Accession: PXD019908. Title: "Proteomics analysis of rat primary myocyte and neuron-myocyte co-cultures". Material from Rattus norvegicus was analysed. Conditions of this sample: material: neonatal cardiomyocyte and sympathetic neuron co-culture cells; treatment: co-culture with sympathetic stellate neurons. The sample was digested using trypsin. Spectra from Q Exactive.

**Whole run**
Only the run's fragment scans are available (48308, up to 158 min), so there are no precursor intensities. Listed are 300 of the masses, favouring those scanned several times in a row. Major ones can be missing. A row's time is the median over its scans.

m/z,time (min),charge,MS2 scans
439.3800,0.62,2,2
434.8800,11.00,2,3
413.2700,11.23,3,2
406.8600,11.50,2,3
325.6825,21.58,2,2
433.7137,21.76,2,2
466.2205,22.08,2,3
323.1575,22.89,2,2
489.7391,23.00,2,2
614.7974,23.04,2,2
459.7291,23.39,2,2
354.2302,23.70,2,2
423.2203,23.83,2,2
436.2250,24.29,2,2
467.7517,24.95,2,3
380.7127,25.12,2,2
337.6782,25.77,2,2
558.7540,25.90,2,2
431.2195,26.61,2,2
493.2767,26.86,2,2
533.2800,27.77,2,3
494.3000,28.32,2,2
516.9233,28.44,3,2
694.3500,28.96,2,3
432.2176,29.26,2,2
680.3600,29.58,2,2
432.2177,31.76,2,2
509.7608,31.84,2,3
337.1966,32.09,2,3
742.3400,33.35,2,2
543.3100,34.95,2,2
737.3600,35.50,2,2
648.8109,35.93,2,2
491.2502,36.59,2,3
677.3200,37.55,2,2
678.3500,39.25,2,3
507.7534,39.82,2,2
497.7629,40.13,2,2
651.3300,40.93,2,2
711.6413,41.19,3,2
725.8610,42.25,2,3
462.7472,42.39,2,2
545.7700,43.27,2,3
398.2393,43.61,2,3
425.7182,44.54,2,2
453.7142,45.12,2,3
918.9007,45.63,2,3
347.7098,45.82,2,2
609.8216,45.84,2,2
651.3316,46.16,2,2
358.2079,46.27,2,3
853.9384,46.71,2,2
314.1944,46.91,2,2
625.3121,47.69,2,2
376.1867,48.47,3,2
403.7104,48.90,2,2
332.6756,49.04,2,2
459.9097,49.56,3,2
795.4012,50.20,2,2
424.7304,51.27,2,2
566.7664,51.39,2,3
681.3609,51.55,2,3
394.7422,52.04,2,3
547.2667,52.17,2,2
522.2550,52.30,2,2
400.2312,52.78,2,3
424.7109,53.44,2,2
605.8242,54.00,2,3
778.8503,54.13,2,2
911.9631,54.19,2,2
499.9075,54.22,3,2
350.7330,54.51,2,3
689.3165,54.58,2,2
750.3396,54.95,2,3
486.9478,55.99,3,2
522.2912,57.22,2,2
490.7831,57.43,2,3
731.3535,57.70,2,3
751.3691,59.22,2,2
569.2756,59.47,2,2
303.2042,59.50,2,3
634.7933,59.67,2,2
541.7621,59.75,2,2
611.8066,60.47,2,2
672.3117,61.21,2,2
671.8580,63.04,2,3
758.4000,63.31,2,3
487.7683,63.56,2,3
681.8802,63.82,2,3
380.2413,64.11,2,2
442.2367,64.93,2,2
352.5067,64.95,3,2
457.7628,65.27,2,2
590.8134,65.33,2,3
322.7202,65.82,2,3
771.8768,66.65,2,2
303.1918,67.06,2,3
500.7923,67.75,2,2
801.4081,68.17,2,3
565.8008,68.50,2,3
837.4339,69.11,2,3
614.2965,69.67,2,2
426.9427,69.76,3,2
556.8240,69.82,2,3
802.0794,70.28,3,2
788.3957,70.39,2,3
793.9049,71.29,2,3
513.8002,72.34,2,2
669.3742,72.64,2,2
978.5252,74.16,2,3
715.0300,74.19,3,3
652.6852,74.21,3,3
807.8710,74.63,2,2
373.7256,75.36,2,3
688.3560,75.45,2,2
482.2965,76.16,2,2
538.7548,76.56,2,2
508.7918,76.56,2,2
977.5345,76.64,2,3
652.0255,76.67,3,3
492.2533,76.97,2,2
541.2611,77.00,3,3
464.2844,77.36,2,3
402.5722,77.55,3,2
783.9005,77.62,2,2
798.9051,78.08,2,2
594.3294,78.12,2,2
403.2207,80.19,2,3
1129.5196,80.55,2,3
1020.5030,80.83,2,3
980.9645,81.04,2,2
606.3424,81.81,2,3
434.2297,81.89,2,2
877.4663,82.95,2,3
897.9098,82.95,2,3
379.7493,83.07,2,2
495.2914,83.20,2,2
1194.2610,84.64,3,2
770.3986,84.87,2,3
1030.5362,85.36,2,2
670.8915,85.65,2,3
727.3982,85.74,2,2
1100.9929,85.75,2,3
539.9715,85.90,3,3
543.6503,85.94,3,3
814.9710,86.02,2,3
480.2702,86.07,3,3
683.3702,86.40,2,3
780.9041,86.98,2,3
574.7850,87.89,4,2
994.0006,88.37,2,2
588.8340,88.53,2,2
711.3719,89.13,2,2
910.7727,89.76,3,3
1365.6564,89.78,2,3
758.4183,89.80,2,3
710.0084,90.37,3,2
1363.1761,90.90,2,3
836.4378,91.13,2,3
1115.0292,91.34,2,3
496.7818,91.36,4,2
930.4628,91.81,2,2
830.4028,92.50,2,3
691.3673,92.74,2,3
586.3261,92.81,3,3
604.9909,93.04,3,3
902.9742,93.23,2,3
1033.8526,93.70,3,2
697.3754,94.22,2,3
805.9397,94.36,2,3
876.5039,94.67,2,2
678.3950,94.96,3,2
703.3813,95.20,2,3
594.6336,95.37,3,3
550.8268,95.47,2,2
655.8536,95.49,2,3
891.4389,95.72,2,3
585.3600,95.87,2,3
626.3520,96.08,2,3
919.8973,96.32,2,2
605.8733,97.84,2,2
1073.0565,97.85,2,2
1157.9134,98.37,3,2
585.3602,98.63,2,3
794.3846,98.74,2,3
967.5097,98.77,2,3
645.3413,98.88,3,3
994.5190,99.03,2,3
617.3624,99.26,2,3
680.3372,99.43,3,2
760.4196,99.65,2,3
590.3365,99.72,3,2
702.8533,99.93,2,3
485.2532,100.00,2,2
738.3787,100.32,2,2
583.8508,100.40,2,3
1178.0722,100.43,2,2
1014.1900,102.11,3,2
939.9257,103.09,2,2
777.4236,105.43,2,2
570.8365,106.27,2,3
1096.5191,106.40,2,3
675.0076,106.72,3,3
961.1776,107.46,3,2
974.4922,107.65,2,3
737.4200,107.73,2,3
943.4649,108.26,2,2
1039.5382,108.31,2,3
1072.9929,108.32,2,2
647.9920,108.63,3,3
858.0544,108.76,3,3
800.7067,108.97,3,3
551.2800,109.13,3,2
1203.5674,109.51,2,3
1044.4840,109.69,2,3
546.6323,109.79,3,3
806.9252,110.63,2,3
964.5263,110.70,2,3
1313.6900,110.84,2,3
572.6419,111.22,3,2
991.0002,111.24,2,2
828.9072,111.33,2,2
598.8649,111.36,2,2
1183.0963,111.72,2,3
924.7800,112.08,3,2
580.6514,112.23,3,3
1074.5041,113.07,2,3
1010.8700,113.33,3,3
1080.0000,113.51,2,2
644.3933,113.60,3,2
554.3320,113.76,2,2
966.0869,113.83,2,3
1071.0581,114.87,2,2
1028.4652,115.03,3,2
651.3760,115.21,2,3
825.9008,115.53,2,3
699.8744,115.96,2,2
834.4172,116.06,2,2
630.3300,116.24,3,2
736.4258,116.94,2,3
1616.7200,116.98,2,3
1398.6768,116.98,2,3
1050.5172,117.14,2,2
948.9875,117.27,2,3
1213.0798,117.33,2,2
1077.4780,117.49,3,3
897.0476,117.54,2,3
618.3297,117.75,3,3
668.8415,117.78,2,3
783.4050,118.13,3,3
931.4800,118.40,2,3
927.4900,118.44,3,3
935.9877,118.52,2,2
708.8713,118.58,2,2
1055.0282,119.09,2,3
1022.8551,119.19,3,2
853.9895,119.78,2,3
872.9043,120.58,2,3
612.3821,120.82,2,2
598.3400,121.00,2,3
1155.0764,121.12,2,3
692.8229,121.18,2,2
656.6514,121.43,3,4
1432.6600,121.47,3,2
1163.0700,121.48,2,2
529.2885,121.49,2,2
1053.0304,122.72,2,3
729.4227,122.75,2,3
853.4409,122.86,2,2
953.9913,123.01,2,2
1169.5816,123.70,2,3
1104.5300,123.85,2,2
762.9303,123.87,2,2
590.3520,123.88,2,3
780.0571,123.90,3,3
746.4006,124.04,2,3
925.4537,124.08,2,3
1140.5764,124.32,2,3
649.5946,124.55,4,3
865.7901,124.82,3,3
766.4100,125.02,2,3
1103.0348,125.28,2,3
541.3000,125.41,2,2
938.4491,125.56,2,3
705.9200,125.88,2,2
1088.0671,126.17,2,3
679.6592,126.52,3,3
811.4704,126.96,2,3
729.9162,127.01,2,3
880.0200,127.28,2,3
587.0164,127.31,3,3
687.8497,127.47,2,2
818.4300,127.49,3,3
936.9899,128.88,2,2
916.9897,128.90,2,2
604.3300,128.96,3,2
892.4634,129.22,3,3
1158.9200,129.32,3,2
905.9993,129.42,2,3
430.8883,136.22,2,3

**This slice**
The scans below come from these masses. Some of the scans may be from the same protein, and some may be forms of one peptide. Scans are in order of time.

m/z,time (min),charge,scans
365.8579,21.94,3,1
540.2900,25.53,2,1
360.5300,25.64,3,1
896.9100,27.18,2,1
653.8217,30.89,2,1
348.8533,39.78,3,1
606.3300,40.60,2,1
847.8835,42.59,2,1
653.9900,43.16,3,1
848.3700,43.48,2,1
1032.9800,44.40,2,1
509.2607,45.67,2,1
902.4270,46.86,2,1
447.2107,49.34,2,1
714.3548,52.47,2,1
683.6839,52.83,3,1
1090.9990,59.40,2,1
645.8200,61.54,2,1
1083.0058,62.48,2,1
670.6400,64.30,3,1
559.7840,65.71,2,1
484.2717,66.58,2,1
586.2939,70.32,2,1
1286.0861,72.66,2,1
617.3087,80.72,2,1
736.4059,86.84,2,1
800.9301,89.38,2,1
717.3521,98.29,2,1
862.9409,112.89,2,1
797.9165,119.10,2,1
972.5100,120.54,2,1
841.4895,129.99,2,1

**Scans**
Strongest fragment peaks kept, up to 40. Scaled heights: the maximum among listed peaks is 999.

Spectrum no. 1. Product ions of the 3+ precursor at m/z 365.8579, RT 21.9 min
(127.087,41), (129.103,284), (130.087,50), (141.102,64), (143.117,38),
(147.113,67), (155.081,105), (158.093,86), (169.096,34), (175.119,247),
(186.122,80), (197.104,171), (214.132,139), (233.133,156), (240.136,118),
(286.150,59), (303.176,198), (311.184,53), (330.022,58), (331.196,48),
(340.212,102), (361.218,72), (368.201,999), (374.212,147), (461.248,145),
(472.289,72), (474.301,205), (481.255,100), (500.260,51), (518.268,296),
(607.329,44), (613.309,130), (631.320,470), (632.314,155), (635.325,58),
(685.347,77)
Peptide call: GRPGPP(+15.99)GSAGAR, leaning
Source protein: Collagen alpha-1(I) chain (Col1a1, P02454), if the peptide is right
Matched peaks:
* 175.119 = y(1)
* 303.176 = y(3)
* 374.212 = y(4)
* 461.248 = y(5)
* 518.268 = y(6)
* 631.320 = y(7)
* 214.132 = b(2)
* 311.184 = b(3)
* 368.201 = b(4)
* 233.133 = b(5)²⁺
* 635.325 = b(7)
* 158.093 = y(1)-NH3
* 286.150 = y(3)-NH3
* 500.260 = y(6)-H2O
* 613.309 = y(7)-H2O
* 197.104 = b(2)-NH3
* 607.329 = a(7)
* 127.087 = internal-PG-CO
* 155.081 = internal-PG

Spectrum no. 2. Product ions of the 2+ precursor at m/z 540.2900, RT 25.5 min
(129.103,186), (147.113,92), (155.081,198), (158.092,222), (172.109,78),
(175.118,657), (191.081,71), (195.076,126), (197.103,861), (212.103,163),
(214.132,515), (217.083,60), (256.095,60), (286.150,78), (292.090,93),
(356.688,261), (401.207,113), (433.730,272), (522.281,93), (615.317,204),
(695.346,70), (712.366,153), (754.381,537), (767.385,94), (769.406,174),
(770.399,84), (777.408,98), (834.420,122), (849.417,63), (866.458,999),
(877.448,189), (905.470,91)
Peptide call: GRPGPPGSAGAR, confident
Source protein: Collagen alpha-1(I) chain (Col1a1, P02454)
Matched peaks:
* 175.118 = y(1)
* 615.317 = y(7)
* 712.366 = y(8)
* 356.688 = y(8)²⁺
* 769.406 = y(9)
* 866.458 = y(10)
* 433.730 = y(10)²⁺
* 214.132 = b(2)
* 777.408 = b(9)
* 834.420 = b(10)
* 905.470 = b(11)
* 158.092 = y(1)-NH3
* 286.150 = y(3)-NH3
* 695.346 = y(8)-NH3
* 849.417 = y(10)-NH3
* 197.103 = b(2)-NH3
* 155.081 = internal-PG

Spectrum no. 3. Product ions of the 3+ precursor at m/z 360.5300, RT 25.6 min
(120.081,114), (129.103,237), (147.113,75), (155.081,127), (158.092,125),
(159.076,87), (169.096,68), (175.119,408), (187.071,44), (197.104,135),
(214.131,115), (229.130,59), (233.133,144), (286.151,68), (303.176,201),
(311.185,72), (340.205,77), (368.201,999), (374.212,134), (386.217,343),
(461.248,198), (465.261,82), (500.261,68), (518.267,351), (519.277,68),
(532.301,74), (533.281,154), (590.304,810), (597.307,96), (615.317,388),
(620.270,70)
The same neutral mass as scan 2, at another charge and at about the same time. The peaks in common include scan 2's b(2), y(1) and y(7).
Peptide call: GRPGPPGSAGAR, fairly confident
Source protein: Collagen alpha-1(I) chain (Col1a1, P02454)
Matched peaks:
* 175.119 = y(1)
* 303.176 = y(3)
* 374.212 = y(4)
* 461.248 = y(5)
* 518.267 = y(6)
* 615.317 = y(7)
* 214.131 = b(2)
* 311.185 = b(3)
* 368.201 = b(4)
* 465.261 = b(5)
* 233.133 = b(5)²⁺
* 158.092 = y(1)-NH3
* 229.130 = y(2)-NH3
* 286.151 = y(3)-NH3
* 500.261 = y(6)-H2O
* 597.307 = y(7)-H2O
* 197.104 = b(2)-NH3
* 155.081 = internal-PG
* 159.076 = internal-SA

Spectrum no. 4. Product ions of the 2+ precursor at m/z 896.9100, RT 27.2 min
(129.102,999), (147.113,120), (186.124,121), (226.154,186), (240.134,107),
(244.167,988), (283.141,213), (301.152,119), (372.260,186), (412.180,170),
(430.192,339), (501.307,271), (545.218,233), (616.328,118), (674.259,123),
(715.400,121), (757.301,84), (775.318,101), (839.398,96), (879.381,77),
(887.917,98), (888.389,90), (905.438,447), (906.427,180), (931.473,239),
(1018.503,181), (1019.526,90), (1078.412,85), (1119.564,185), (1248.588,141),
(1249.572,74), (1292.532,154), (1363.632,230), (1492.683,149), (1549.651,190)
Peptide call: DGKEDETSTDVDEKPK, confident
Source protein: Monocarboxylate transporter 1 (Slc16a1, P53987)
Matched peaks:
* 147.113 = y(1)
* 244.167 = y(2)
* 372.260 = y(3)
* 501.307 = y(4)
* 616.328 = y(5)
* 715.400 = y(6)
* 931.473 = y(8)
* 1018.503 = y(9)
* 1119.564 = y(10)
* 1248.588 = y(11)
* 1363.632 = y(12)
* 1492.683 = y(13)
* 839.398 = y(15)²⁺
* 301.152 = b(3)
* 430.192 = b(4)
* 545.218 = b(5)
* 674.259 = b(6)
* 775.318 = b(7)
* 1078.412 = b(10)
* 1292.532 = b(12)
* 1549.651 = b(14)
* 129.102 = y(1)-H2O
* 226.154 = y(2)-H2O
* 283.141 = b(3)-H2O
* 412.180 = b(4)-H2O
* 757.301 = b(7)-H2O
* 887.917 = parent-H2O²⁺
* 888.389 = parent-NH3²⁺
* 186.124 = internal-GK

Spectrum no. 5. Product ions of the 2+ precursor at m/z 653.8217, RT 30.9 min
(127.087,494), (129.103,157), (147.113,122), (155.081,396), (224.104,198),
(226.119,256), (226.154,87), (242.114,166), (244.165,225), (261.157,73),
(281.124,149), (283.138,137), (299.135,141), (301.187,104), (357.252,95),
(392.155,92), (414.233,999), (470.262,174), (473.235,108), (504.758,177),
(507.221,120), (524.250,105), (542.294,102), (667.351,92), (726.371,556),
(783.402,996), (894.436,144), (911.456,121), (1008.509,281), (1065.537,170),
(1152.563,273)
Peptide call: GPSGPQGPSGAP(+15.99)GPK, fairly confident
Source protein: Collagen alpha-1(I) chain (Col1a1, P02454)
Matched peaks:
* 147.113 = y(1)
* 244.165 = y(2)
* 301.187 = y(3)
* 414.233 = y(4)
* 542.294 = y(6)
* 726.371 = y(8)
* 783.402 = y(9)
* 911.456 = y(10)
* 1008.509 = y(11)
* 504.758 = y(11)²⁺
* 1065.537 = y(12)
* 1152.563 = y(13)
* 155.081 = b(2)
* 242.114 = b(3)
* 299.135 = b(4)
* 524.250 = b(6)
* 129.103 = y(1)-H2O
* 226.154 = y(2)-H2O
* 894.436 = y(10)-NH3
* 224.104 = b(3)-H2O
* 281.124 = b(4)-H2O
* 507.221 = b(6)-NH3
* 127.087 = a(2)
* 226.119 = internal-PQ
* 283.138 = internal-GPQ

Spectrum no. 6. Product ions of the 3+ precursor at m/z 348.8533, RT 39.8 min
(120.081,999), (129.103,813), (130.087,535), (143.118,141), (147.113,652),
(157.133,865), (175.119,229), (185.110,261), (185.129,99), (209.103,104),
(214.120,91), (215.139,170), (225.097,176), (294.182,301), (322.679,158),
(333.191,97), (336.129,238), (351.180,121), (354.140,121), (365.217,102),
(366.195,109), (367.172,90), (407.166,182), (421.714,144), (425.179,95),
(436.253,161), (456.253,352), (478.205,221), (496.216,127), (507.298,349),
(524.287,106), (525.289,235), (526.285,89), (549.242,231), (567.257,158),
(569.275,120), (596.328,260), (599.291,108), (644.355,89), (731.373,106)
Peptide call: ALESHAAAFK, confident
Source protein: Mannosyl-oligosaccharide glucosidase (Mogs, O88941)
Matched peaks:
* 147.113 = y(1)
* 294.182 = y(2)
* 365.217 = y(3)
* 436.253 = y(4)
* 507.298 = y(5)
* 644.355 = y(6)
* 322.679 = y(6)²⁺
* 731.373 = y(7)
* 366.195 = y(7)²⁺
* 185.129 = b(2)
* 129.103 = y(1)-H2O
* 130.087 = y(1)-NH3
* 421.714 = y(8)-H2O²⁺
* 157.133 = a(2)
* 209.103 = internal-HA
* 214.120 = internal-AAA
* 225.097 = internal-SH
* 336.129 = internal-ESH-H2O
* 351.180 = internal-HAAA
* 354.140 = internal-ESH
* 367.172 = internal-SHAA
* 425.179 = internal-ESHA
* 120.081 = immonium F

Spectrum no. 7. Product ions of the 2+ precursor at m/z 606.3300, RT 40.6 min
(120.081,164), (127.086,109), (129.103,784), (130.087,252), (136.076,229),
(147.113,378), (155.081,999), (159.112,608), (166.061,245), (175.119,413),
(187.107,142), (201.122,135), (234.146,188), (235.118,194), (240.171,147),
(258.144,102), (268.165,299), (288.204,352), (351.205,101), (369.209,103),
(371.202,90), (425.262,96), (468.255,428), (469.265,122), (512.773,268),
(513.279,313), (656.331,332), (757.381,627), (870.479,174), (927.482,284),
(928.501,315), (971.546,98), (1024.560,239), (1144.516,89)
Peptide call: SVPGITSTPHSK with an M+1 precursor, confident
Source protein: A-kinase anchor protein 2 (Akap2, Q5U301)
Matched peaks:
* 147.113 = y(1)
* 234.146 = y(2)
* 371.202 = y(3)
* 468.255 = y(4)
* 656.331 = y(6)
* 757.381 = y(7)
* 870.479 = y(8)
* 927.482 = y(9)
* 1024.560 = y(10)
* 512.773 = y(10)²⁺
* 187.107 = b(2)
* 129.103 = y(1)-H2O
* 130.087 = y(1)-NH3
* 159.112 = a(2)
* 127.086 = internal-PG-CO
* 155.081 = internal-PG
* 235.118 = internal-PH
* 268.165 = internal-PGI
* 369.209 = internal-PGIT
* 513.279 = y(10)²⁺+i

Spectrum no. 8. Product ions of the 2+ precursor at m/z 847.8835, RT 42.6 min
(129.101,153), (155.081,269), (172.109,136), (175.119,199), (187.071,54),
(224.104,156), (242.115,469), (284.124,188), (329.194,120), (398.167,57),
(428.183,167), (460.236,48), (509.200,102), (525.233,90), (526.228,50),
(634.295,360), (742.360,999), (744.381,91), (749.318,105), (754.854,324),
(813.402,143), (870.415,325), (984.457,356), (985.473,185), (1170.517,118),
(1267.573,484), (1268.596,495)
Peptide call: GEPGSPGENGAPGQMGPR, confident
Source protein: Collagen alpha-1(I) chain (Col1a1, P02454)
Matched peaks:
* 175.119 = y(1)
* 329.194 = y(3)
* 460.236 = y(4)
* 742.360 = y(7)
* 813.402 = y(8)
* 870.415 = y(9)
* 984.457 = y(10)
* 1170.517 = y(12)
* 1267.573 = y(13)
* 634.295 = y(13)²⁺
* 754.854 = y(16)²⁺
* 187.071 = b(2)
* 284.124 = b(3)
* 428.183 = b(5)
* 525.233 = b(6)
* 155.081 = internal-PG
* 224.104 = internal-PGS-H2O
* 242.115 = internal-PGS
* 398.167 = internal-PGEN
* 526.228 = internal-PGENGA

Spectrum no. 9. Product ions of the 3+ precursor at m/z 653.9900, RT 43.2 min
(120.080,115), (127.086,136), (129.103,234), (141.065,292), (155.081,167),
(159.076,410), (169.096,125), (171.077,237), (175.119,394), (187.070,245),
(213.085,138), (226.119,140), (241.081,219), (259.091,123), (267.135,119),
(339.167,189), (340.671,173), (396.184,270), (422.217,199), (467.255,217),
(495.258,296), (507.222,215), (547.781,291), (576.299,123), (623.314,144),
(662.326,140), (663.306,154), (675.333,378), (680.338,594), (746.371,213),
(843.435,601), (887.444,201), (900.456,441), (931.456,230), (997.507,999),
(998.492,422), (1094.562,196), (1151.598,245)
Peptide call: GEP(+15.99)GPAGVQGPPGPAGEEGKR, doubtful
Source protein: Collagen alpha-1(I) chain (Col1a1, P02454), if the peptide is right
Matched peaks:
* 175.119 = y(1)
* 675.333 = y(6)
* 746.371 = y(7)
* 843.435 = y(8)
* 422.217 = y(8)²⁺
* 900.456 = y(9)
* 997.507 = y(10)
* 1094.562 = y(11)
* 547.781 = y(11)²⁺
* 1151.598 = y(12)
* 576.299 = y(12)²⁺
* 887.444 = y(19)²⁺
* 187.070 = b(2)
* 507.222 = b(6)-H2O
* 663.306 = b(8)-H2O
* 159.076 = a(2)
* 127.086 = internal-GP-CO
* 155.081 = internal-GP
* 169.096 = internal-PA
* 171.077 = internal-P(+15.99)G
* 226.119 = internal-GPA
* 241.081 = internal-EE-H2O
* 259.091 = internal-EE
* 339.167 = internal-P(+15.99)GPA
* 396.184 = internal-P(+15.99)GPAG
* 495.258 = internal-P(+15.99)GPAGV

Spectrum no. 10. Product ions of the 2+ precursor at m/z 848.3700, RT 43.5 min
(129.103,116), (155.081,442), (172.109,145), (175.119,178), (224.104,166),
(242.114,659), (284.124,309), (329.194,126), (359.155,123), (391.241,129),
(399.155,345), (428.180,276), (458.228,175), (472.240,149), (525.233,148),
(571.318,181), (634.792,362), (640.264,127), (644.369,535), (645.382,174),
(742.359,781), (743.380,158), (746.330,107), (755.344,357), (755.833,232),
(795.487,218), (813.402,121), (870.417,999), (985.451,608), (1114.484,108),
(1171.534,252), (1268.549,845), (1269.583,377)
Compared with scan 8, this peptide measures about 0.97 Da heavier. Shared peaks include that scan's b(3), b(5), b(6), y(1), y(3), y(7), y(8) and y(9). Moved by the same mass, divided by the ion's charge: that scan's y(10) to 985.451, y(13) to 1268.549, y(13)²⁺ to 634.792, y(16)²⁺ to 755.344.
Peptide call: GEPGSPGEN(+0.98)GAPGQMGPR, confident
Source protein: Collagen alpha-1(I) chain (Col1a1, P02454)
Matched peaks:
* 175.119 = y(1)
* 329.194 = y(3)
* 742.359 = y(7)
* 813.402 = y(8)
* 870.417 = y(9)
* 985.451 = y(10)
* 1114.484 = y(11)
* 1171.534 = y(12)
* 1268.549 = y(13)
* 634.792 = y(13)²⁺
* 755.344 = y(16)²⁺
* 284.124 = b(3)
* 428.180 = b(5)
* 525.233 = b(6)
* 746.330 = y(16)-H2O²⁺
* 155.081 = internal-PG
* 224.104 = internal-PGS-H2O
* 242.114 = internal-PGS

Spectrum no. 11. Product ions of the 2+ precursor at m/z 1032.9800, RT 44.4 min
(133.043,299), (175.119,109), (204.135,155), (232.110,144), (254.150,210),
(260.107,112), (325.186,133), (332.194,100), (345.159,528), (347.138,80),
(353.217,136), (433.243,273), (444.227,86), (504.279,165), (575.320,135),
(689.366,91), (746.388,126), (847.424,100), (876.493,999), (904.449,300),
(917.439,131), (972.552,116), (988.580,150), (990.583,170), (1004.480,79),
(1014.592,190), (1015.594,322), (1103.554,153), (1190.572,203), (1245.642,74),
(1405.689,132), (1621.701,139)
Peptide call: ALC(+57.02)VSESQSAGAGTGNAATQGK, confident
Source protein: A-kinase anchor protein 2 (Akap2, Q5U301)
Matched peaks:
* 204.135 = y(2)
* 332.194 = y(3)
* 433.243 = y(4)
* 504.279 = y(5)
* 575.320 = y(6)
* 689.366 = y(7)
* 746.388 = y(8)
* 847.424 = y(9)
* 904.449 = y(10)
* 1103.554 = y(13)
* 1190.572 = y(14)
* 1405.689 = y(16)
* 345.159 = b(3)
* 444.227 = b(4)
* 232.110 = internal-C(+57.02)V-CO
* 260.107 = internal-C(+57.02)V
* 347.138 = internal-C(+57.02)VS
* 133.043 = immonium C(cam)

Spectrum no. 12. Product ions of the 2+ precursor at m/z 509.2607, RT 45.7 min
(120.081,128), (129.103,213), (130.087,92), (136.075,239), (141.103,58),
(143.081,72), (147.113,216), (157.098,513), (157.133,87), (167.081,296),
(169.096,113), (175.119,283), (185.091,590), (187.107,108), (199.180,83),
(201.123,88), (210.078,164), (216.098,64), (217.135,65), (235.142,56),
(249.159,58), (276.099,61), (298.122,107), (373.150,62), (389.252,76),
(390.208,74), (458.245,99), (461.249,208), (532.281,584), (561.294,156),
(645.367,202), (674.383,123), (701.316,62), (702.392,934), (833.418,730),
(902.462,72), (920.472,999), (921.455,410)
Peptide call: PSMGLAANTR, confident
Source protein: Monocarboxylate transporter 1 (Slc16a1, P53987)
Matched peaks:
* 175.119 = y(1)
* 390.208 = y(3)
* 461.249 = y(4)
* 532.281 = y(5)
* 645.367 = y(6)
* 702.392 = y(7)
* 833.418 = y(8)
* 920.472 = y(9)
* 185.091 = b(2)
* 373.150 = b(4)
* 902.462 = y(9)-H2O
* 167.081 = b(2)-H2O
* 298.122 = b(3)-H2O
* 157.098 = a(2)
* 143.081 = internal-AA
* 216.098 = internal-NT
* 276.099 = internal-SMG

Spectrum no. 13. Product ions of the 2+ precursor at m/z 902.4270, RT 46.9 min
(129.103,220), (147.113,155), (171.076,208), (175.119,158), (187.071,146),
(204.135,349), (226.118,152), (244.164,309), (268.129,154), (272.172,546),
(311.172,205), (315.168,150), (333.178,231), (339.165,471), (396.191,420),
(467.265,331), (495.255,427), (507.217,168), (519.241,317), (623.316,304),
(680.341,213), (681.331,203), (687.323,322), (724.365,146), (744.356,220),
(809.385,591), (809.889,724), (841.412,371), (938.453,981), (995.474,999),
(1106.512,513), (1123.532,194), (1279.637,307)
Peptide call: GEP(+15.99)GPAGVQGPPGPAGEEGK, leaning
Source protein: Collagen alpha-1(I) chain (Col1a1, P02454), if the peptide is right
Matched peaks:
* 147.113 = y(1)
* 204.135 = y(2)
* 333.178 = y(3)
* 519.241 = y(5)
* 687.323 = y(7)
* 744.356 = y(8)
* 841.412 = y(9)
* 938.453 = y(10)
* 995.474 = y(11)
* 1123.532 = y(12)
* 1279.637 = y(14)
* 724.365 = y(16)²⁺
* 187.071 = b(2)
* 681.331 = b(8)
* 809.385 = b(9)
* 129.103 = y(1)-H2O
* 315.168 = y(3)-H2O
* 1106.512 = y(12)-NH3
* 507.217 = b(6)-H2O
* 171.076 = internal-P(+15.99)G
* 226.118 = internal-GPA
* 268.129 = internal-P(+15.99)GP
* 339.165 = internal-P(+15.99)GPA
* 396.191 = internal-P(+15.99)GPAG
* 495.255 = internal-P(+15.99)GPAGV

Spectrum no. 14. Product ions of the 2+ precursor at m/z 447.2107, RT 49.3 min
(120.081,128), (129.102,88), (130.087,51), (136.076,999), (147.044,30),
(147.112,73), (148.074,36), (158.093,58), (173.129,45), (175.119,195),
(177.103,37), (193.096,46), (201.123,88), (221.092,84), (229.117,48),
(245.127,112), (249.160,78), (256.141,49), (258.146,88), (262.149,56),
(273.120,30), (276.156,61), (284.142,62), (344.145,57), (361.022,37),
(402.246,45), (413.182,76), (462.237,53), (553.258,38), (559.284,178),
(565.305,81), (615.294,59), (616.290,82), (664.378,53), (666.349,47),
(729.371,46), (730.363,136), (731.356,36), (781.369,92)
Peptide call: YGNPWEK, confident
Source protein: Glycogen phosphorylase, muscle form (Pygm, P09812) (or a close relative)
Matched peaks:
* 147.112 = y(1)
* 276.156 = y(2)
* 462.237 = y(3)
* 559.284 = y(4)
* 730.363 = y(6)
* 221.092 = b(2)
* 129.102 = y(1)-H2O
* 130.087 = y(1)-NH3
* 258.146 = y(2)-H2O
* 193.096 = a(2)
* 284.142 = internal-PW
* 413.182 = internal-PWE
* 136.076 = immonium Y

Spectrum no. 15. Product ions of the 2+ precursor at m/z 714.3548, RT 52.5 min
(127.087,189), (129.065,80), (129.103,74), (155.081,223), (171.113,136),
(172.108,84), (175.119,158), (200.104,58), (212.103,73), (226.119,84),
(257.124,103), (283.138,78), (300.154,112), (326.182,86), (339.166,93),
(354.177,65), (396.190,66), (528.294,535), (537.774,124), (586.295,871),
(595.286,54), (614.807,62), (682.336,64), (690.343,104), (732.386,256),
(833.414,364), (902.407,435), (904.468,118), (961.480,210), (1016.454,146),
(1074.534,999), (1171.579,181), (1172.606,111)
Peptide call: GAAGPP(+15.99)GATGFPGAAGR, fairly confident
Source protein: Collagen alpha-1(I) chain (Col1a1, P02454)
Matched peaks:
* 175.119 = y(1)
* 528.294 = y(6)
* 732.386 = y(8)
* 833.414 = y(9)
* 904.468 = y(10)
* 961.480 = y(11)
* 1074.534 = y(12)
* 537.774 = y(12)²⁺
* 1171.579 = y(13)
* 586.295 = y(13)²⁺
* 614.807 = y(14)²⁺
* 129.065 = b(2)
* 200.104 = b(3)
* 257.124 = b(4)
* 354.177 = b(5)
* 595.286 = b(8)
* 172.108 = a(3)
* 326.182 = a(5)
* 127.087 = internal-GP-CO
* 155.081 = internal-GP
* 226.119 = internal-AGP
* 339.166 = internal-AGPP(+15.99)

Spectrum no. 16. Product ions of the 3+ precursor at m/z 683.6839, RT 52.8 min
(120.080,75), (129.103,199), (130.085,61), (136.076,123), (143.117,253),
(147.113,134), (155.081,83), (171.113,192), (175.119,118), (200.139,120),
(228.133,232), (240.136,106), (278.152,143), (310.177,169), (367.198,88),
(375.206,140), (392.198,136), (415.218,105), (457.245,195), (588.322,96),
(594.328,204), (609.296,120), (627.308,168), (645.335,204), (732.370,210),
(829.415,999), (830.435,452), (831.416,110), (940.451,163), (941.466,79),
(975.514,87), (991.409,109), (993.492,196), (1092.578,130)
Peptide call: EKGPSQPPTAVQPSGPVNMK, confident
Source protein: A-kinase anchor protein 2 (Akap2, Q5U301)
Matched peaks:
* 147.113 = y(1)
* 278.152 = y(2)
* 392.198 = y(3)
* 588.322 = y(5)
* 645.335 = y(6)
* 732.370 = y(7)
* 829.415 = y(8)
* 415.218 = y(8)²⁺
* 627.308 = b(6)
* 993.492 = b(10)
* 1092.578 = b(11)
* 129.103 = y(1)-H2O
* 130.085 = y(1)-NH3
* 940.451 = y(9)-NH3
* 240.136 = b(2)-H2O
* 609.296 = b(6)-H2O
* 143.117 = internal-AV-CO
* 155.081 = internal-GP
* 171.113 = internal-AV
* 200.139 = internal-VQ-CO
* 228.133 = internal-VQ
* 367.198 = internal-PPTA
* 594.328 = internal-PPTAVQ

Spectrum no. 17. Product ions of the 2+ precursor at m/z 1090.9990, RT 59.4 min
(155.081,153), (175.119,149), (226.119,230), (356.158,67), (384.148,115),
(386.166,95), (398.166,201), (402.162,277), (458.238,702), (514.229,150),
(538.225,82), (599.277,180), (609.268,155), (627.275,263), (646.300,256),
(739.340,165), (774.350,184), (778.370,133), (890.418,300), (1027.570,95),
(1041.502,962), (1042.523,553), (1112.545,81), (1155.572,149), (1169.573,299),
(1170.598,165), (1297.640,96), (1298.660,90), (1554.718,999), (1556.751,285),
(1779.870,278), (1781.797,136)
Peptide call: GDTGAPGAP(+15.99)GSQGAPGLQGMPGER, fairly confident
Source protein: Collagen alpha-1(I) chain (Col1a1, P02454)
Matched peaks:
* 175.119 = y(1)
* 458.238 = y(4)
* 646.300 = y(6)
* 774.350 = y(7)
* 1041.502 = y(10)
* 1112.545 = y(11)
* 1169.573 = y(12)
* 1297.640 = y(13)
* 1554.718 = y(16)
* 1779.870 = y(19)
* 890.418 = y(19)²⁺
* 402.162 = b(5)
* 627.275 = b(8)
* 384.148 = b(5)-H2O
* 538.225 = b(7)-H2O
* 609.268 = b(8)-H2O
* 599.277 = a(8)
* 155.081 = internal-PG
* 226.119 = internal-GAP
* 386.166 = internal-P(+15.99)GSQ
* 514.229 = internal-P(+15.99)GSQGA

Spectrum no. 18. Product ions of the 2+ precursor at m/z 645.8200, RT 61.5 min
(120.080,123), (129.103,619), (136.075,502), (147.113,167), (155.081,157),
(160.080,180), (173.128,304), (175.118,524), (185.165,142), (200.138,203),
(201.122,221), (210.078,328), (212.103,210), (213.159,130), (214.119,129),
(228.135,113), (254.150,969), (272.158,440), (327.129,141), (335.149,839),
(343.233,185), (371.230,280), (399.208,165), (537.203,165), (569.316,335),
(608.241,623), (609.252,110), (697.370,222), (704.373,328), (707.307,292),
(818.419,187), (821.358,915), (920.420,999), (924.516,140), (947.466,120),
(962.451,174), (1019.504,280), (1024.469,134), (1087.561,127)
Peptide call: ASLVVNVASDC(+57.02)R, fairly confident
Source protein: Glutathione peroxidase (Gpx8, D3ZPW7)
Matched peaks:
* 175.118 = y(1)
* 335.149 = y(2)
* 537.203 = y(4)
* 608.241 = y(5)
* 707.307 = y(6)
* 821.358 = y(7)
* 920.420 = y(8)
* 1019.504 = y(9)
* 272.158 = b(3)
* 371.230 = b(4)
* 254.150 = b(3)-H2O
* 343.233 = a(4)
* 173.128 = internal-SL-CO
* 185.165 = internal-LV-CO
* 201.122 = internal-SL
* 213.159 = internal-LV
* 214.119 = internal-VN

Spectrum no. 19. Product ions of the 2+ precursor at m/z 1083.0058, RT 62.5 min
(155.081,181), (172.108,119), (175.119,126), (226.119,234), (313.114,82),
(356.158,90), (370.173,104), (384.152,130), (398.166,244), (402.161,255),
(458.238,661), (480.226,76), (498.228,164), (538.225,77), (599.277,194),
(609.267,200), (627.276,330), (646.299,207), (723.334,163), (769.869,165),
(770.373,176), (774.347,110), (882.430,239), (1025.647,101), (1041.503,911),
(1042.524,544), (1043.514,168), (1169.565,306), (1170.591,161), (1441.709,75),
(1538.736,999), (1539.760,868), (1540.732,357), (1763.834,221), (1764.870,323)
Relative to scan 17, this peptide measures about 15.99 Da lighter. The peaks in common include that scan's b(5), b(8), y(1), y(4), y(6), y(7), y(10) and y(12). Moved by the same mass, divided by the ion's charge: scan 17's y(16) to 1538.736, y(19)²⁺ to 882.430.
Peptide call: GDTGAPGAPGSQGAPGLQGMPGER, fairly confident
Source protein: Collagen alpha-1(I) chain (Col1a1, P02454)
Matched peaks:
* 175.119 = y(1)
* 458.238 = y(4)
* 646.299 = y(6)
* 774.347 = y(7)
* 1041.503 = y(10)
* 1169.565 = y(12)
* 1441.709 = y(15)
* 1538.736 = y(16)
* 769.869 = y(16)²⁺
* 1763.834 = y(19)
* 882.430 = y(19)²⁺
* 402.161 = b(5)
* 627.276 = b(8)
* 313.114 = b(4)-H2O
* 384.152 = b(5)-H2O
* 538.225 = b(7)-H2O
* 609.267 = b(8)-H2O
* 599.277 = a(8)
* 155.081 = internal-PG
* 226.119 = internal-GAP
* 370.173 = internal-PGSQ
* 498.228 = internal-PGSQGA
* 770.373 = y(16)²⁺+i

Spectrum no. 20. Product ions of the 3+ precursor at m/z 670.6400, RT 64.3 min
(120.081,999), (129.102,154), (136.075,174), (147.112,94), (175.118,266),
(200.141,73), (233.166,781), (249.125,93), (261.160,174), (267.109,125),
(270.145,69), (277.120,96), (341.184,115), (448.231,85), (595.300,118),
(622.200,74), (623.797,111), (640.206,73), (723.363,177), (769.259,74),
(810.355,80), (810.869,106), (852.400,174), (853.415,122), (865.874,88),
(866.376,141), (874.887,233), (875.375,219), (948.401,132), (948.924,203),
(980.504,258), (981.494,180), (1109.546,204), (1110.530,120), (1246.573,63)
Peptide call: LFEEDEHEKEQFC(+57.02)IR with an M+1 precursor, confident
Source protein: A-kinase anchor protein 2 (Akap2, Q5U301)
Matched peaks:
* 175.118 = y(1)
* 448.231 = y(3)
* 595.300 = y(4)
* 723.363 = y(5)
* 852.400 = y(6)
* 980.504 = y(7)
* 1109.546 = y(8)
* 623.797 = y(9)²⁺
* 810.355 = y(12)²⁺
* 874.887 = y(13)²⁺
* 948.401 = y(14)²⁺
* 261.160 = b(2)
* 865.874 = y(13)-H2O²⁺
* 866.376 = y(13)-NH3²⁺
* 233.166 = a(2)
* 267.109 = internal-EH
* 277.120 = internal-FE
* 120.081 = immonium F

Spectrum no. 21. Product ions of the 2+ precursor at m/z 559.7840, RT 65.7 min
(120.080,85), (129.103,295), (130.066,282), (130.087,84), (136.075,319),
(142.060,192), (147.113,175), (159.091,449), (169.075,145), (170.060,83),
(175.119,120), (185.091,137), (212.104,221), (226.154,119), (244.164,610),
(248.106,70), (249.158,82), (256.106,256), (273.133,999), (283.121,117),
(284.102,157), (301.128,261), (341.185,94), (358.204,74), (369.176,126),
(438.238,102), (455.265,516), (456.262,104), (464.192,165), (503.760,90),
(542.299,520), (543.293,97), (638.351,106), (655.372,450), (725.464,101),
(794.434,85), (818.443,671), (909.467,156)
Peptide call: NWYISPNPK, confident
Source protein: Collagen alpha-1(I) chain (Col1a1, P02454)
Matched peaks:
* 147.113 = y(1)
* 244.164 = y(2)
* 358.204 = y(3)
* 455.265 = y(4)
* 542.299 = y(5)
* 655.372 = y(6)
* 818.443 = y(7)
* 301.128 = b(2)
* 464.192 = b(3)
* 129.103 = y(1)-H2O
* 130.087 = y(1)-NH3
* 226.154 = y(2)-H2O
* 341.185 = y(3)-NH3
* 438.238 = y(4)-NH3
* 638.351 = y(6)-NH3
* 283.121 = b(2)-H2O
* 284.102 = b(2)-NH3
* 273.133 = a(2)
* 185.091 = internal-SP
* 212.104 = internal-PN
* 136.075 = immonium Y
* 159.091 = immonium W

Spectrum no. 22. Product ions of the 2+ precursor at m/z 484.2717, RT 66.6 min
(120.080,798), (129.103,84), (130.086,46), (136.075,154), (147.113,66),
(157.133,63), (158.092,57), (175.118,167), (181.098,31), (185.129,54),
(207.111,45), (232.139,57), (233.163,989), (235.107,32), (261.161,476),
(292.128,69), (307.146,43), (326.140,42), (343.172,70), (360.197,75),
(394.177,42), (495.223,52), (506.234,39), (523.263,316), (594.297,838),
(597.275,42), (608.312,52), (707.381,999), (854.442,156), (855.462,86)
Peptide call: none found

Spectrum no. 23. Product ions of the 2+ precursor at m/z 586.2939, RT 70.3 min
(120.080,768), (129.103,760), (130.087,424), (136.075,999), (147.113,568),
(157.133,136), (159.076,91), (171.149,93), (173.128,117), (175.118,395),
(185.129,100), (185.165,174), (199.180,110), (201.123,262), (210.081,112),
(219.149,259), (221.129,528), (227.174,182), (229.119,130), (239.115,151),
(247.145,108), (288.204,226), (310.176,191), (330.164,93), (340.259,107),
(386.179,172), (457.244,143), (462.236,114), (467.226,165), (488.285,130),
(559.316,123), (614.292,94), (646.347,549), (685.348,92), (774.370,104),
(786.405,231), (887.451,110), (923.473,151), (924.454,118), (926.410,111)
Peptide call: TFHTLDFYK, confident
Source protein: Large ribosomal subunit protein mL38 (Mrpl38, Q5PQN9)
Matched peaks:
* 147.113 = y(1)
* 310.176 = y(2)
* 457.244 = y(3)
* 685.348 = y(5)
* 786.405 = y(6)
* 923.473 = y(7)
* 462.236 = y(7)²⁺
* 386.179 = b(3)
* 129.103 = y(1)-H2O
* 130.087 = y(1)-NH3
* 221.129 = a(2)
* 201.123 = internal-LD-CO
* 229.119 = internal-LD
* 239.115 = internal-HT
* 330.164 = internal-TLD
* 467.226 = internal-HTLD
* 120.080 = immonium F
* 136.075 = immonium Y

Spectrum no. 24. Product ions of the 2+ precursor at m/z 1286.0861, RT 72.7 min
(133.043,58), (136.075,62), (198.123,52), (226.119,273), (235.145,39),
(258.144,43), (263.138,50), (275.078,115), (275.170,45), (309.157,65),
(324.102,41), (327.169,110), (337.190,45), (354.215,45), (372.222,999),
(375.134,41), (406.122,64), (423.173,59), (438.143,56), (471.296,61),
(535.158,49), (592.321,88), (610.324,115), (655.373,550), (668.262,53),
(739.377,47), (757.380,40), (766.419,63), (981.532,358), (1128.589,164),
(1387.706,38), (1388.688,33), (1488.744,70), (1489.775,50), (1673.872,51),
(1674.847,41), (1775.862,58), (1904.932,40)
Peptide call: VYC(+57.02)NMETGQTC(+57.02)VFPTQPSVPQK, confident
Source protein: Collagen alpha-1(I) chain (Col1a1, P02454)
Matched peaks:
* 275.170 = y(2)
* 372.222 = y(3)
* 471.296 = y(4)
* 655.373 = y(6)
* 981.532 = y(9)
* 1128.589 = y(10)
* 1387.706 = y(12)
* 1488.744 = y(13)
* 263.138 = b(2)
* 423.173 = b(3)
* 258.144 = y(2)-NH3
* 354.215 = y(3)-H2O
* 235.145 = a(2)
* 198.123 = internal-QP-CO
* 226.119 = internal-QP
* 275.078 = internal-C(+57.02)N
* 324.102 = internal-YC(+57.02)
* 375.134 = internal-NME
* 406.122 = internal-C(+57.02)NM
* 438.143 = internal-YC(+57.02)N
* 535.158 = internal-C(+57.02)NME
* 133.043 = immonium C(cam)
* 136.075 = immonium Y

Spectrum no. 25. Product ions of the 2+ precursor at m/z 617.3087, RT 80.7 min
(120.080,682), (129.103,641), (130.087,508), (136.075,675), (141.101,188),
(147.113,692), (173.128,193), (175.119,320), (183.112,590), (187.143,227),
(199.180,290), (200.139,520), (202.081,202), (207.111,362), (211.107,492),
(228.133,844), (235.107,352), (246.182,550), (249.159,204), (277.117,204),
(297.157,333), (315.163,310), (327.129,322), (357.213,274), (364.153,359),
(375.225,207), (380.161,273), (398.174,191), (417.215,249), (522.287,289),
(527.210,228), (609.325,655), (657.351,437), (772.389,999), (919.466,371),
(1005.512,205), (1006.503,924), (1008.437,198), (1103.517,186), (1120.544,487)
Peptide call: INSFYSFEVK, confident
Source protein: Glutathione peroxidase (Gpx8, D3ZPW7)
Matched peaks:
* 147.113 = y(1)
* 246.182 = y(2)
* 375.225 = y(3)
* 522.287 = y(4)
* 609.325 = y(5)
* 772.389 = y(6)
* 919.466 = y(7)
* 1006.503 = y(8)
* 1120.544 = y(9)
* 228.133 = b(2)
* 315.163 = b(3)
* 129.103 = y(1)-H2O
* 130.087 = y(1)-NH3
* 357.213 = y(3)-H2O
* 1103.517 = y(9)-NH3
* 211.107 = b(2)-NH3
* 297.157 = b(3)-H2O
* 200.139 = a(2)
* 202.081 = internal-NS
* 207.111 = internal-SF-CO
* 235.107 = internal-SF
* 277.117 = internal-FE
* 364.153 = internal-SFE
* 380.161 = internal-SFY-H2O
* 398.174 = internal-SFY
* 120.080 = immonium F
* 136.075 = immonium Y

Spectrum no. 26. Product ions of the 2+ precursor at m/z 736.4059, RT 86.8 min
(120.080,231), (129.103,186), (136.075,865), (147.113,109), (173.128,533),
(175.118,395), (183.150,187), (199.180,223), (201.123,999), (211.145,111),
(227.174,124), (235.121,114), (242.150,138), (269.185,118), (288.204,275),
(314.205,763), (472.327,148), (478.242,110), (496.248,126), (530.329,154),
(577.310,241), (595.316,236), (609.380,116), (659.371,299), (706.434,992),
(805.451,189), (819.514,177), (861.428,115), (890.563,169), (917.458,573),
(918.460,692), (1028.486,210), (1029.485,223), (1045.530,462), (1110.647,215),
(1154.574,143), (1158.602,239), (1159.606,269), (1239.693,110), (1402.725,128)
Peptide call: SLLLQGSNEIELR, confident
Source protein: Collagen alpha-1(I) chain (Col1a1, P02454)
Matched peaks:
* 175.118 = y(1)
* 288.204 = y(2)
* 530.329 = y(4)
* 659.371 = y(5)
* 917.458 = y(8)
* 1045.530 = y(9)
* 1158.602 = y(10)
* 201.123 = b(2)
* 314.205 = b(3)
* 1028.486 = y(9)-NH3
* 173.128 = a(2)
* 199.180 = internal-LL-CO
* 227.174 = internal-LL
* 242.150 = internal-LQ
* 1029.485 = y(9)-NH3+i
* 1159.606 = y(10)+i

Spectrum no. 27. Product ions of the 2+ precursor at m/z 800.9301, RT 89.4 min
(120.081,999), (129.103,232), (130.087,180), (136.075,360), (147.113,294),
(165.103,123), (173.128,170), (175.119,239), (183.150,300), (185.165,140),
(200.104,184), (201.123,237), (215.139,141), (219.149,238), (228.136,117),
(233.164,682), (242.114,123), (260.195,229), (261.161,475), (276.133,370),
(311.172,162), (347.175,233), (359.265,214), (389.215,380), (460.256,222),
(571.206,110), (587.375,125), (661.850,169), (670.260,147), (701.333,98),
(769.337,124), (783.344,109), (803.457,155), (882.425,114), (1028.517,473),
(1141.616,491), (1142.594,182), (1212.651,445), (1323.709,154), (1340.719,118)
Peptide call: GAALFLPRGNGSSTPR, tentative
Source protein: protein-serine/threonine phosphatase (Ssh2, A0ABK0L091), if the peptide is right
Matched peaks:
* 175.119 = y(1)
* 1028.517 = y(10)
* 200.104 = b(3)
* 460.256 = b(5)
* 1141.616 = b(12)
* 120.081 = immonium F

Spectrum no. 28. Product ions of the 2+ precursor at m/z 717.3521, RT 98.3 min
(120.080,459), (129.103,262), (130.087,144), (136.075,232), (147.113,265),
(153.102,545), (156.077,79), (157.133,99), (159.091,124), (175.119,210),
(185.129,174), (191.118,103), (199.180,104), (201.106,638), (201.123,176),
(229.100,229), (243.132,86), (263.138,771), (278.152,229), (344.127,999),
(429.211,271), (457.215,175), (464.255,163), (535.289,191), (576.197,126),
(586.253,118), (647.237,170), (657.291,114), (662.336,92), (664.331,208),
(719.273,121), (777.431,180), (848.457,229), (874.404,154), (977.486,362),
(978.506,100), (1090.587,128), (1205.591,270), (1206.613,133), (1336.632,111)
Peptide call: PMDIEAIEASVMK, confident
Source protein: Pyruvate dehydrogenase E1 component subunit beta, mitochondrial (Pdhb, P49432)
Matched peaks:
* 147.113 = y(1)
* 278.152 = y(2)
* 464.255 = y(4)
* 535.289 = y(5)
* 664.331 = y(6)
* 777.431 = y(7)
* 848.457 = y(8)
* 977.486 = y(9)
* 1090.587 = y(10)
* 1205.591 = y(11)
* 1336.632 = y(12)
* 229.100 = b(2)
* 344.127 = b(3)
* 457.215 = b(4)
* 586.253 = b(5)
* 657.291 = b(6)
* 129.103 = y(1)-H2O
* 130.087 = y(1)-NH3
* 201.106 = a(2)
* 157.133 = internal-AI-CO
* 185.129 = internal-AI
* 243.132 = internal-IE

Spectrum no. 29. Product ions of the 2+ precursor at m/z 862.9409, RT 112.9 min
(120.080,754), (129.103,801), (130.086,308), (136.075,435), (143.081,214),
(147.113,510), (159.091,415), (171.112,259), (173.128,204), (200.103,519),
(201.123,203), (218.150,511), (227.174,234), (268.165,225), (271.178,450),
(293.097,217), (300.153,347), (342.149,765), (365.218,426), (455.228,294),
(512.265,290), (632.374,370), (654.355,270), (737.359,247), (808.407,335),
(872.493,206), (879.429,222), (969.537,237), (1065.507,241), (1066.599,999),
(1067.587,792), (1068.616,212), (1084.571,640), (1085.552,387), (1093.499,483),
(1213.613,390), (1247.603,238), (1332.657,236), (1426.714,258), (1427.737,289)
Peptide call: AAGVNVEPFWPGLFAK with a sodium ion in place of a proton (+21.982 Da) (unlocalised), fairly confident
Source protein: Large ribosomal subunit protein P1 (Rplp1, P19944)
Matched peaks:
* 147.113 = y(1)
* 218.150 = y(2)
* 365.218 = y(3)
* 632.374 = y(6)
* 1213.613 = y(10)
* 1426.714 = y(12)
* 143.081 = b(2)
* 200.103 = b(3)
* 1093.499 = b(10)
* 1247.603 = b(12)
* 129.103 = y(1)-H2O
* 130.086 = y(1)-NH3
* 201.123 = y(2)-NH3
* 1065.507 = a(10)
* 268.165 = internal-PGL
* 120.080 = immonium F
* 159.091 = immonium W

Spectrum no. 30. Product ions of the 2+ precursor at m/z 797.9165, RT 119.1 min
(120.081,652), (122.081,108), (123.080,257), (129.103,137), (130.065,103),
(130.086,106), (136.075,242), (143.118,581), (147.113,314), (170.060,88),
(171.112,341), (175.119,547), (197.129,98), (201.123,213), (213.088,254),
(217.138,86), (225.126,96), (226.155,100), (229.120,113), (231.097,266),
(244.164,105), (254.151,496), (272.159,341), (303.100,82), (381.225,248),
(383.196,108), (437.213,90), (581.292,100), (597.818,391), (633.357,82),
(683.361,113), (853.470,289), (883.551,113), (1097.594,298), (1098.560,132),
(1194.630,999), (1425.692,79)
Peptide call: GITEPPFGIFVFDR, confident
Source protein: Desmoglein 2 (Dsg2, A0A8I6AG90)
Matched peaks:
* 175.119 = y(1)
* 437.213 = y(3)
* 1194.630 = y(10)
* 597.818 = y(10)²⁺
* 171.112 = b(2)
* 272.159 = b(3)
* 254.151 = b(3)-H2O
* 383.196 = b(4)-H2O
* 143.118 = a(2)
* 244.164 = a(3)
* 213.088 = internal-TE-H2O
* 231.097 = internal-TE
* 120.081 = immonium F

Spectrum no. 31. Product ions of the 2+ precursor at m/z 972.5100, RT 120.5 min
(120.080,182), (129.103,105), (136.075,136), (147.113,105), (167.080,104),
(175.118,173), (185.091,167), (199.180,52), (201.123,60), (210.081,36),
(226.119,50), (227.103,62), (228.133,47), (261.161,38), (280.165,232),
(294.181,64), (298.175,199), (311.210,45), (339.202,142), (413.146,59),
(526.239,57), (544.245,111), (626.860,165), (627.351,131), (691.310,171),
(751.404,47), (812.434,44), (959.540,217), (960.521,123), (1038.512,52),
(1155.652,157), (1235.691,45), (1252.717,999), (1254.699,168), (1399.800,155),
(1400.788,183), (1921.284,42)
Peptide call: MDPSLFPPVPLFSGVPSR with an M+1 precursor, fairly confident
Source protein: Mannosyl-oligosaccharide glucosidase (Mogs, O88941)
Matched peaks:
* 175.118 = y(1)
* 959.540 = y(9)
* 1155.652 = y(11)
* 1252.717 = y(12)
* 626.860 = y(12)²⁺
* 1399.800 = y(13)
* 544.245 = b(5)
* 691.310 = b(6)
* 1235.691 = y(12)-NH3
* 413.146 = b(4)-H2O
* 526.239 = b(5)-H2O
* 167.080 = internal-PS-H2O
* 185.091 = internal-PS
* 201.123 = internal-SL
* 261.161 = internal-LF
* 280.165 = internal-PSL-H2O
* 294.181 = internal-PPV
* 298.175 = internal-PSL
* 120.080 = immonium F

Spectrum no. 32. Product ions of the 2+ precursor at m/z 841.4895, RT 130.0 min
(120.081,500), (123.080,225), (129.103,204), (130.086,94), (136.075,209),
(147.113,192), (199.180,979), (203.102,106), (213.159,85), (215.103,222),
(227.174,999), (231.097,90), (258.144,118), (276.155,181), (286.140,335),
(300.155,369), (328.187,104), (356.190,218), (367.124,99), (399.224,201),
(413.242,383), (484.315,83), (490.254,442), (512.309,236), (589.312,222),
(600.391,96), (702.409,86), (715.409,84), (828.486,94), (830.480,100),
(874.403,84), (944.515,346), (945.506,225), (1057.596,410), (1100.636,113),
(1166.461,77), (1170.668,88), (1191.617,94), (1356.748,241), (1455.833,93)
Peptide call: LLVDAILNQLVDVEK, confident
Source protein: Ufm1-specific protease 2 (Ufsp2, Q5XIB4)
Matched peaks:
* 147.113 = y(1)
* 276.155 = y(2)
* 490.254 = y(4)
* 589.312 = y(5)
* 702.409 = y(6)
* 944.515 = y(8)
* 1057.596 = y(9)
* 1170.668 = y(10)
* 1356.748 = y(12)
* 1455.833 = y(13)
* 227.174 = b(2)
* 512.309 = b(5)
* 129.103 = y(1)-H2O
* 130.086 = y(1)-NH3
* 258.144 = y(2)-H2O
* 199.180 = a(2)
* 484.315 = a(5)
* 213.159 = internal-LV
* 215.103 = internal-VD
* 286.140 = internal-VDA
* 300.155 = internal-DAI
* 328.187 = internal-LVD
* 399.224 = internal-LVDA
* 413.242 = internal-DAIL

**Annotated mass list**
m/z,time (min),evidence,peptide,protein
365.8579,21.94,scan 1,GRPGPP(+15.99)GSAGAR (uncertain),"Col1a1, if the peptide is right"
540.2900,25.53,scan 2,GRPGPPGSAGAR,Col1a1
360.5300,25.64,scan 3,GRPGPPGSAGAR,Col1a1
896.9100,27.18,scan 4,DGKEDETSTDVDEKPK,Slc16a1
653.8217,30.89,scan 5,GPSGPQGPSGAP(+15.99)GPK,Col1a1
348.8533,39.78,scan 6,ALESHAAAFK,Mogs
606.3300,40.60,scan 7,SVPGITSTPHSK with an M+1 precursor,Akap2
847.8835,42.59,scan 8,GEPGSPGENGAPGQMGPR,Col1a1
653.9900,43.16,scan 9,GEP(+15.99)GPAGVQGPPGPAGEEGKR (only a guess),"Col1a1, if the peptide is right"
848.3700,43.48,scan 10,GEPGSPGEN(+0.98)GAPGQMGPR,Col1a1
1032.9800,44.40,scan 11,ALC(+57.02)VSESQSAGAGTGNAATQGK,Akap2
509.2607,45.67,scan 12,PSMGLAANTR,Slc16a1
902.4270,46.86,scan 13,GEP(+15.99)GPAGVQGPPGPAGEEGK (uncertain),"Col1a1, if the peptide is right"
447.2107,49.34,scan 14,YGNPWEK,Pygm (or a close relative)
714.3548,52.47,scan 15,GAAGPP(+15.99)GATGFPGAAGR,Col1a1
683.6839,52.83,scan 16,EKGPSQPPTAVQPSGPVNMK,Akap2
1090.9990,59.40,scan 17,GDTGAPGAP(+15.99)GSQGAPGLQGMPGER,Col1a1
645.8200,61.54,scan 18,ASLVVNVASDC(+57.02)R,Gpx8
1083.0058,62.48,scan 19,GDTGAPGAPGSQGAPGLQGMPGER,Col1a1
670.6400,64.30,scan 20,LFEEDEHEKEQFC(+57.02)IR with an M+1 precursor,Akap2
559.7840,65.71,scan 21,NWYISPNPK,Col1a1
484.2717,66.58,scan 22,unknown,-
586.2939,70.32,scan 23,TFHTLDFYK,Mrpl38
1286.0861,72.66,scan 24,VYC(+57.02)NMETGQTC(+57.02)VFPTQPSVPQK,Col1a1
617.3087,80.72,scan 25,INSFYSFEVK,Gpx8
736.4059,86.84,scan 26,SLLLQGSNEIELR,Col1a1
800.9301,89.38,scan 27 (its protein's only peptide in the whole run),GAALFLPRGNGSSTPR (uncertain),"Ssh2, if the peptide is right (rests on one peptide)"
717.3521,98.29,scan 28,PMDIEAIEASVMK,Pdhb
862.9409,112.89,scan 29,"AAGVNVEPFWPGLFAK and a sodium ion in place of a proton (+21.982 Da), position not fixed by the fragments",Rplp1
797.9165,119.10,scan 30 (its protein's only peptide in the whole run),GITEPPFGIFVFDR,Dsg2 (rests on one peptide)
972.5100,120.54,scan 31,MDPSLFPPVPLFSGVPSR with an M+1 precursor,Mogs
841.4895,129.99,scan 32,LLVDAILNQLVDVEK,Ufsp2

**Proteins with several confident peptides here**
- Scans 2, 3, 5, 8, 10, 15, 17, 19, 21, 24 and 26: 8 peptides of Collagen alpha-1(I) chain (Col1a1, P02454). These scans cover residues 276-293, 300-311, 405-419, 699-722, 855-871, 1278-1308 and 1376-1388 of its 1453 residues. Scans 1, 9 and 13 may belong here too.
- Scans 4 and 12: 2 peptides of Monocarboxylate transporter 1 (Slc16a1, P53987). These scans cover residues 307-316 and 453-468 of its 494 residues.
- Scans 6 and 31: 2 peptides of Mannosyl-oligosaccharide glucosidase (Mogs, O88941). These scans cover residues 357-366 and 421-438 of its 834 residues.
- Scans 7, 11, 16 and 20: 4 peptides of A-kinase anchor protein 2 (Akap2, Q5U301). These scans cover residues 12-23, 193-207, 404-425 and 663-682 of its 870 residues.
- Scans 18 and 25: 2 peptides of Glutathione peroxidase (Gpx8, D3ZPW7). These scans cover residues 44-53 and 69-80 of its 209 residues.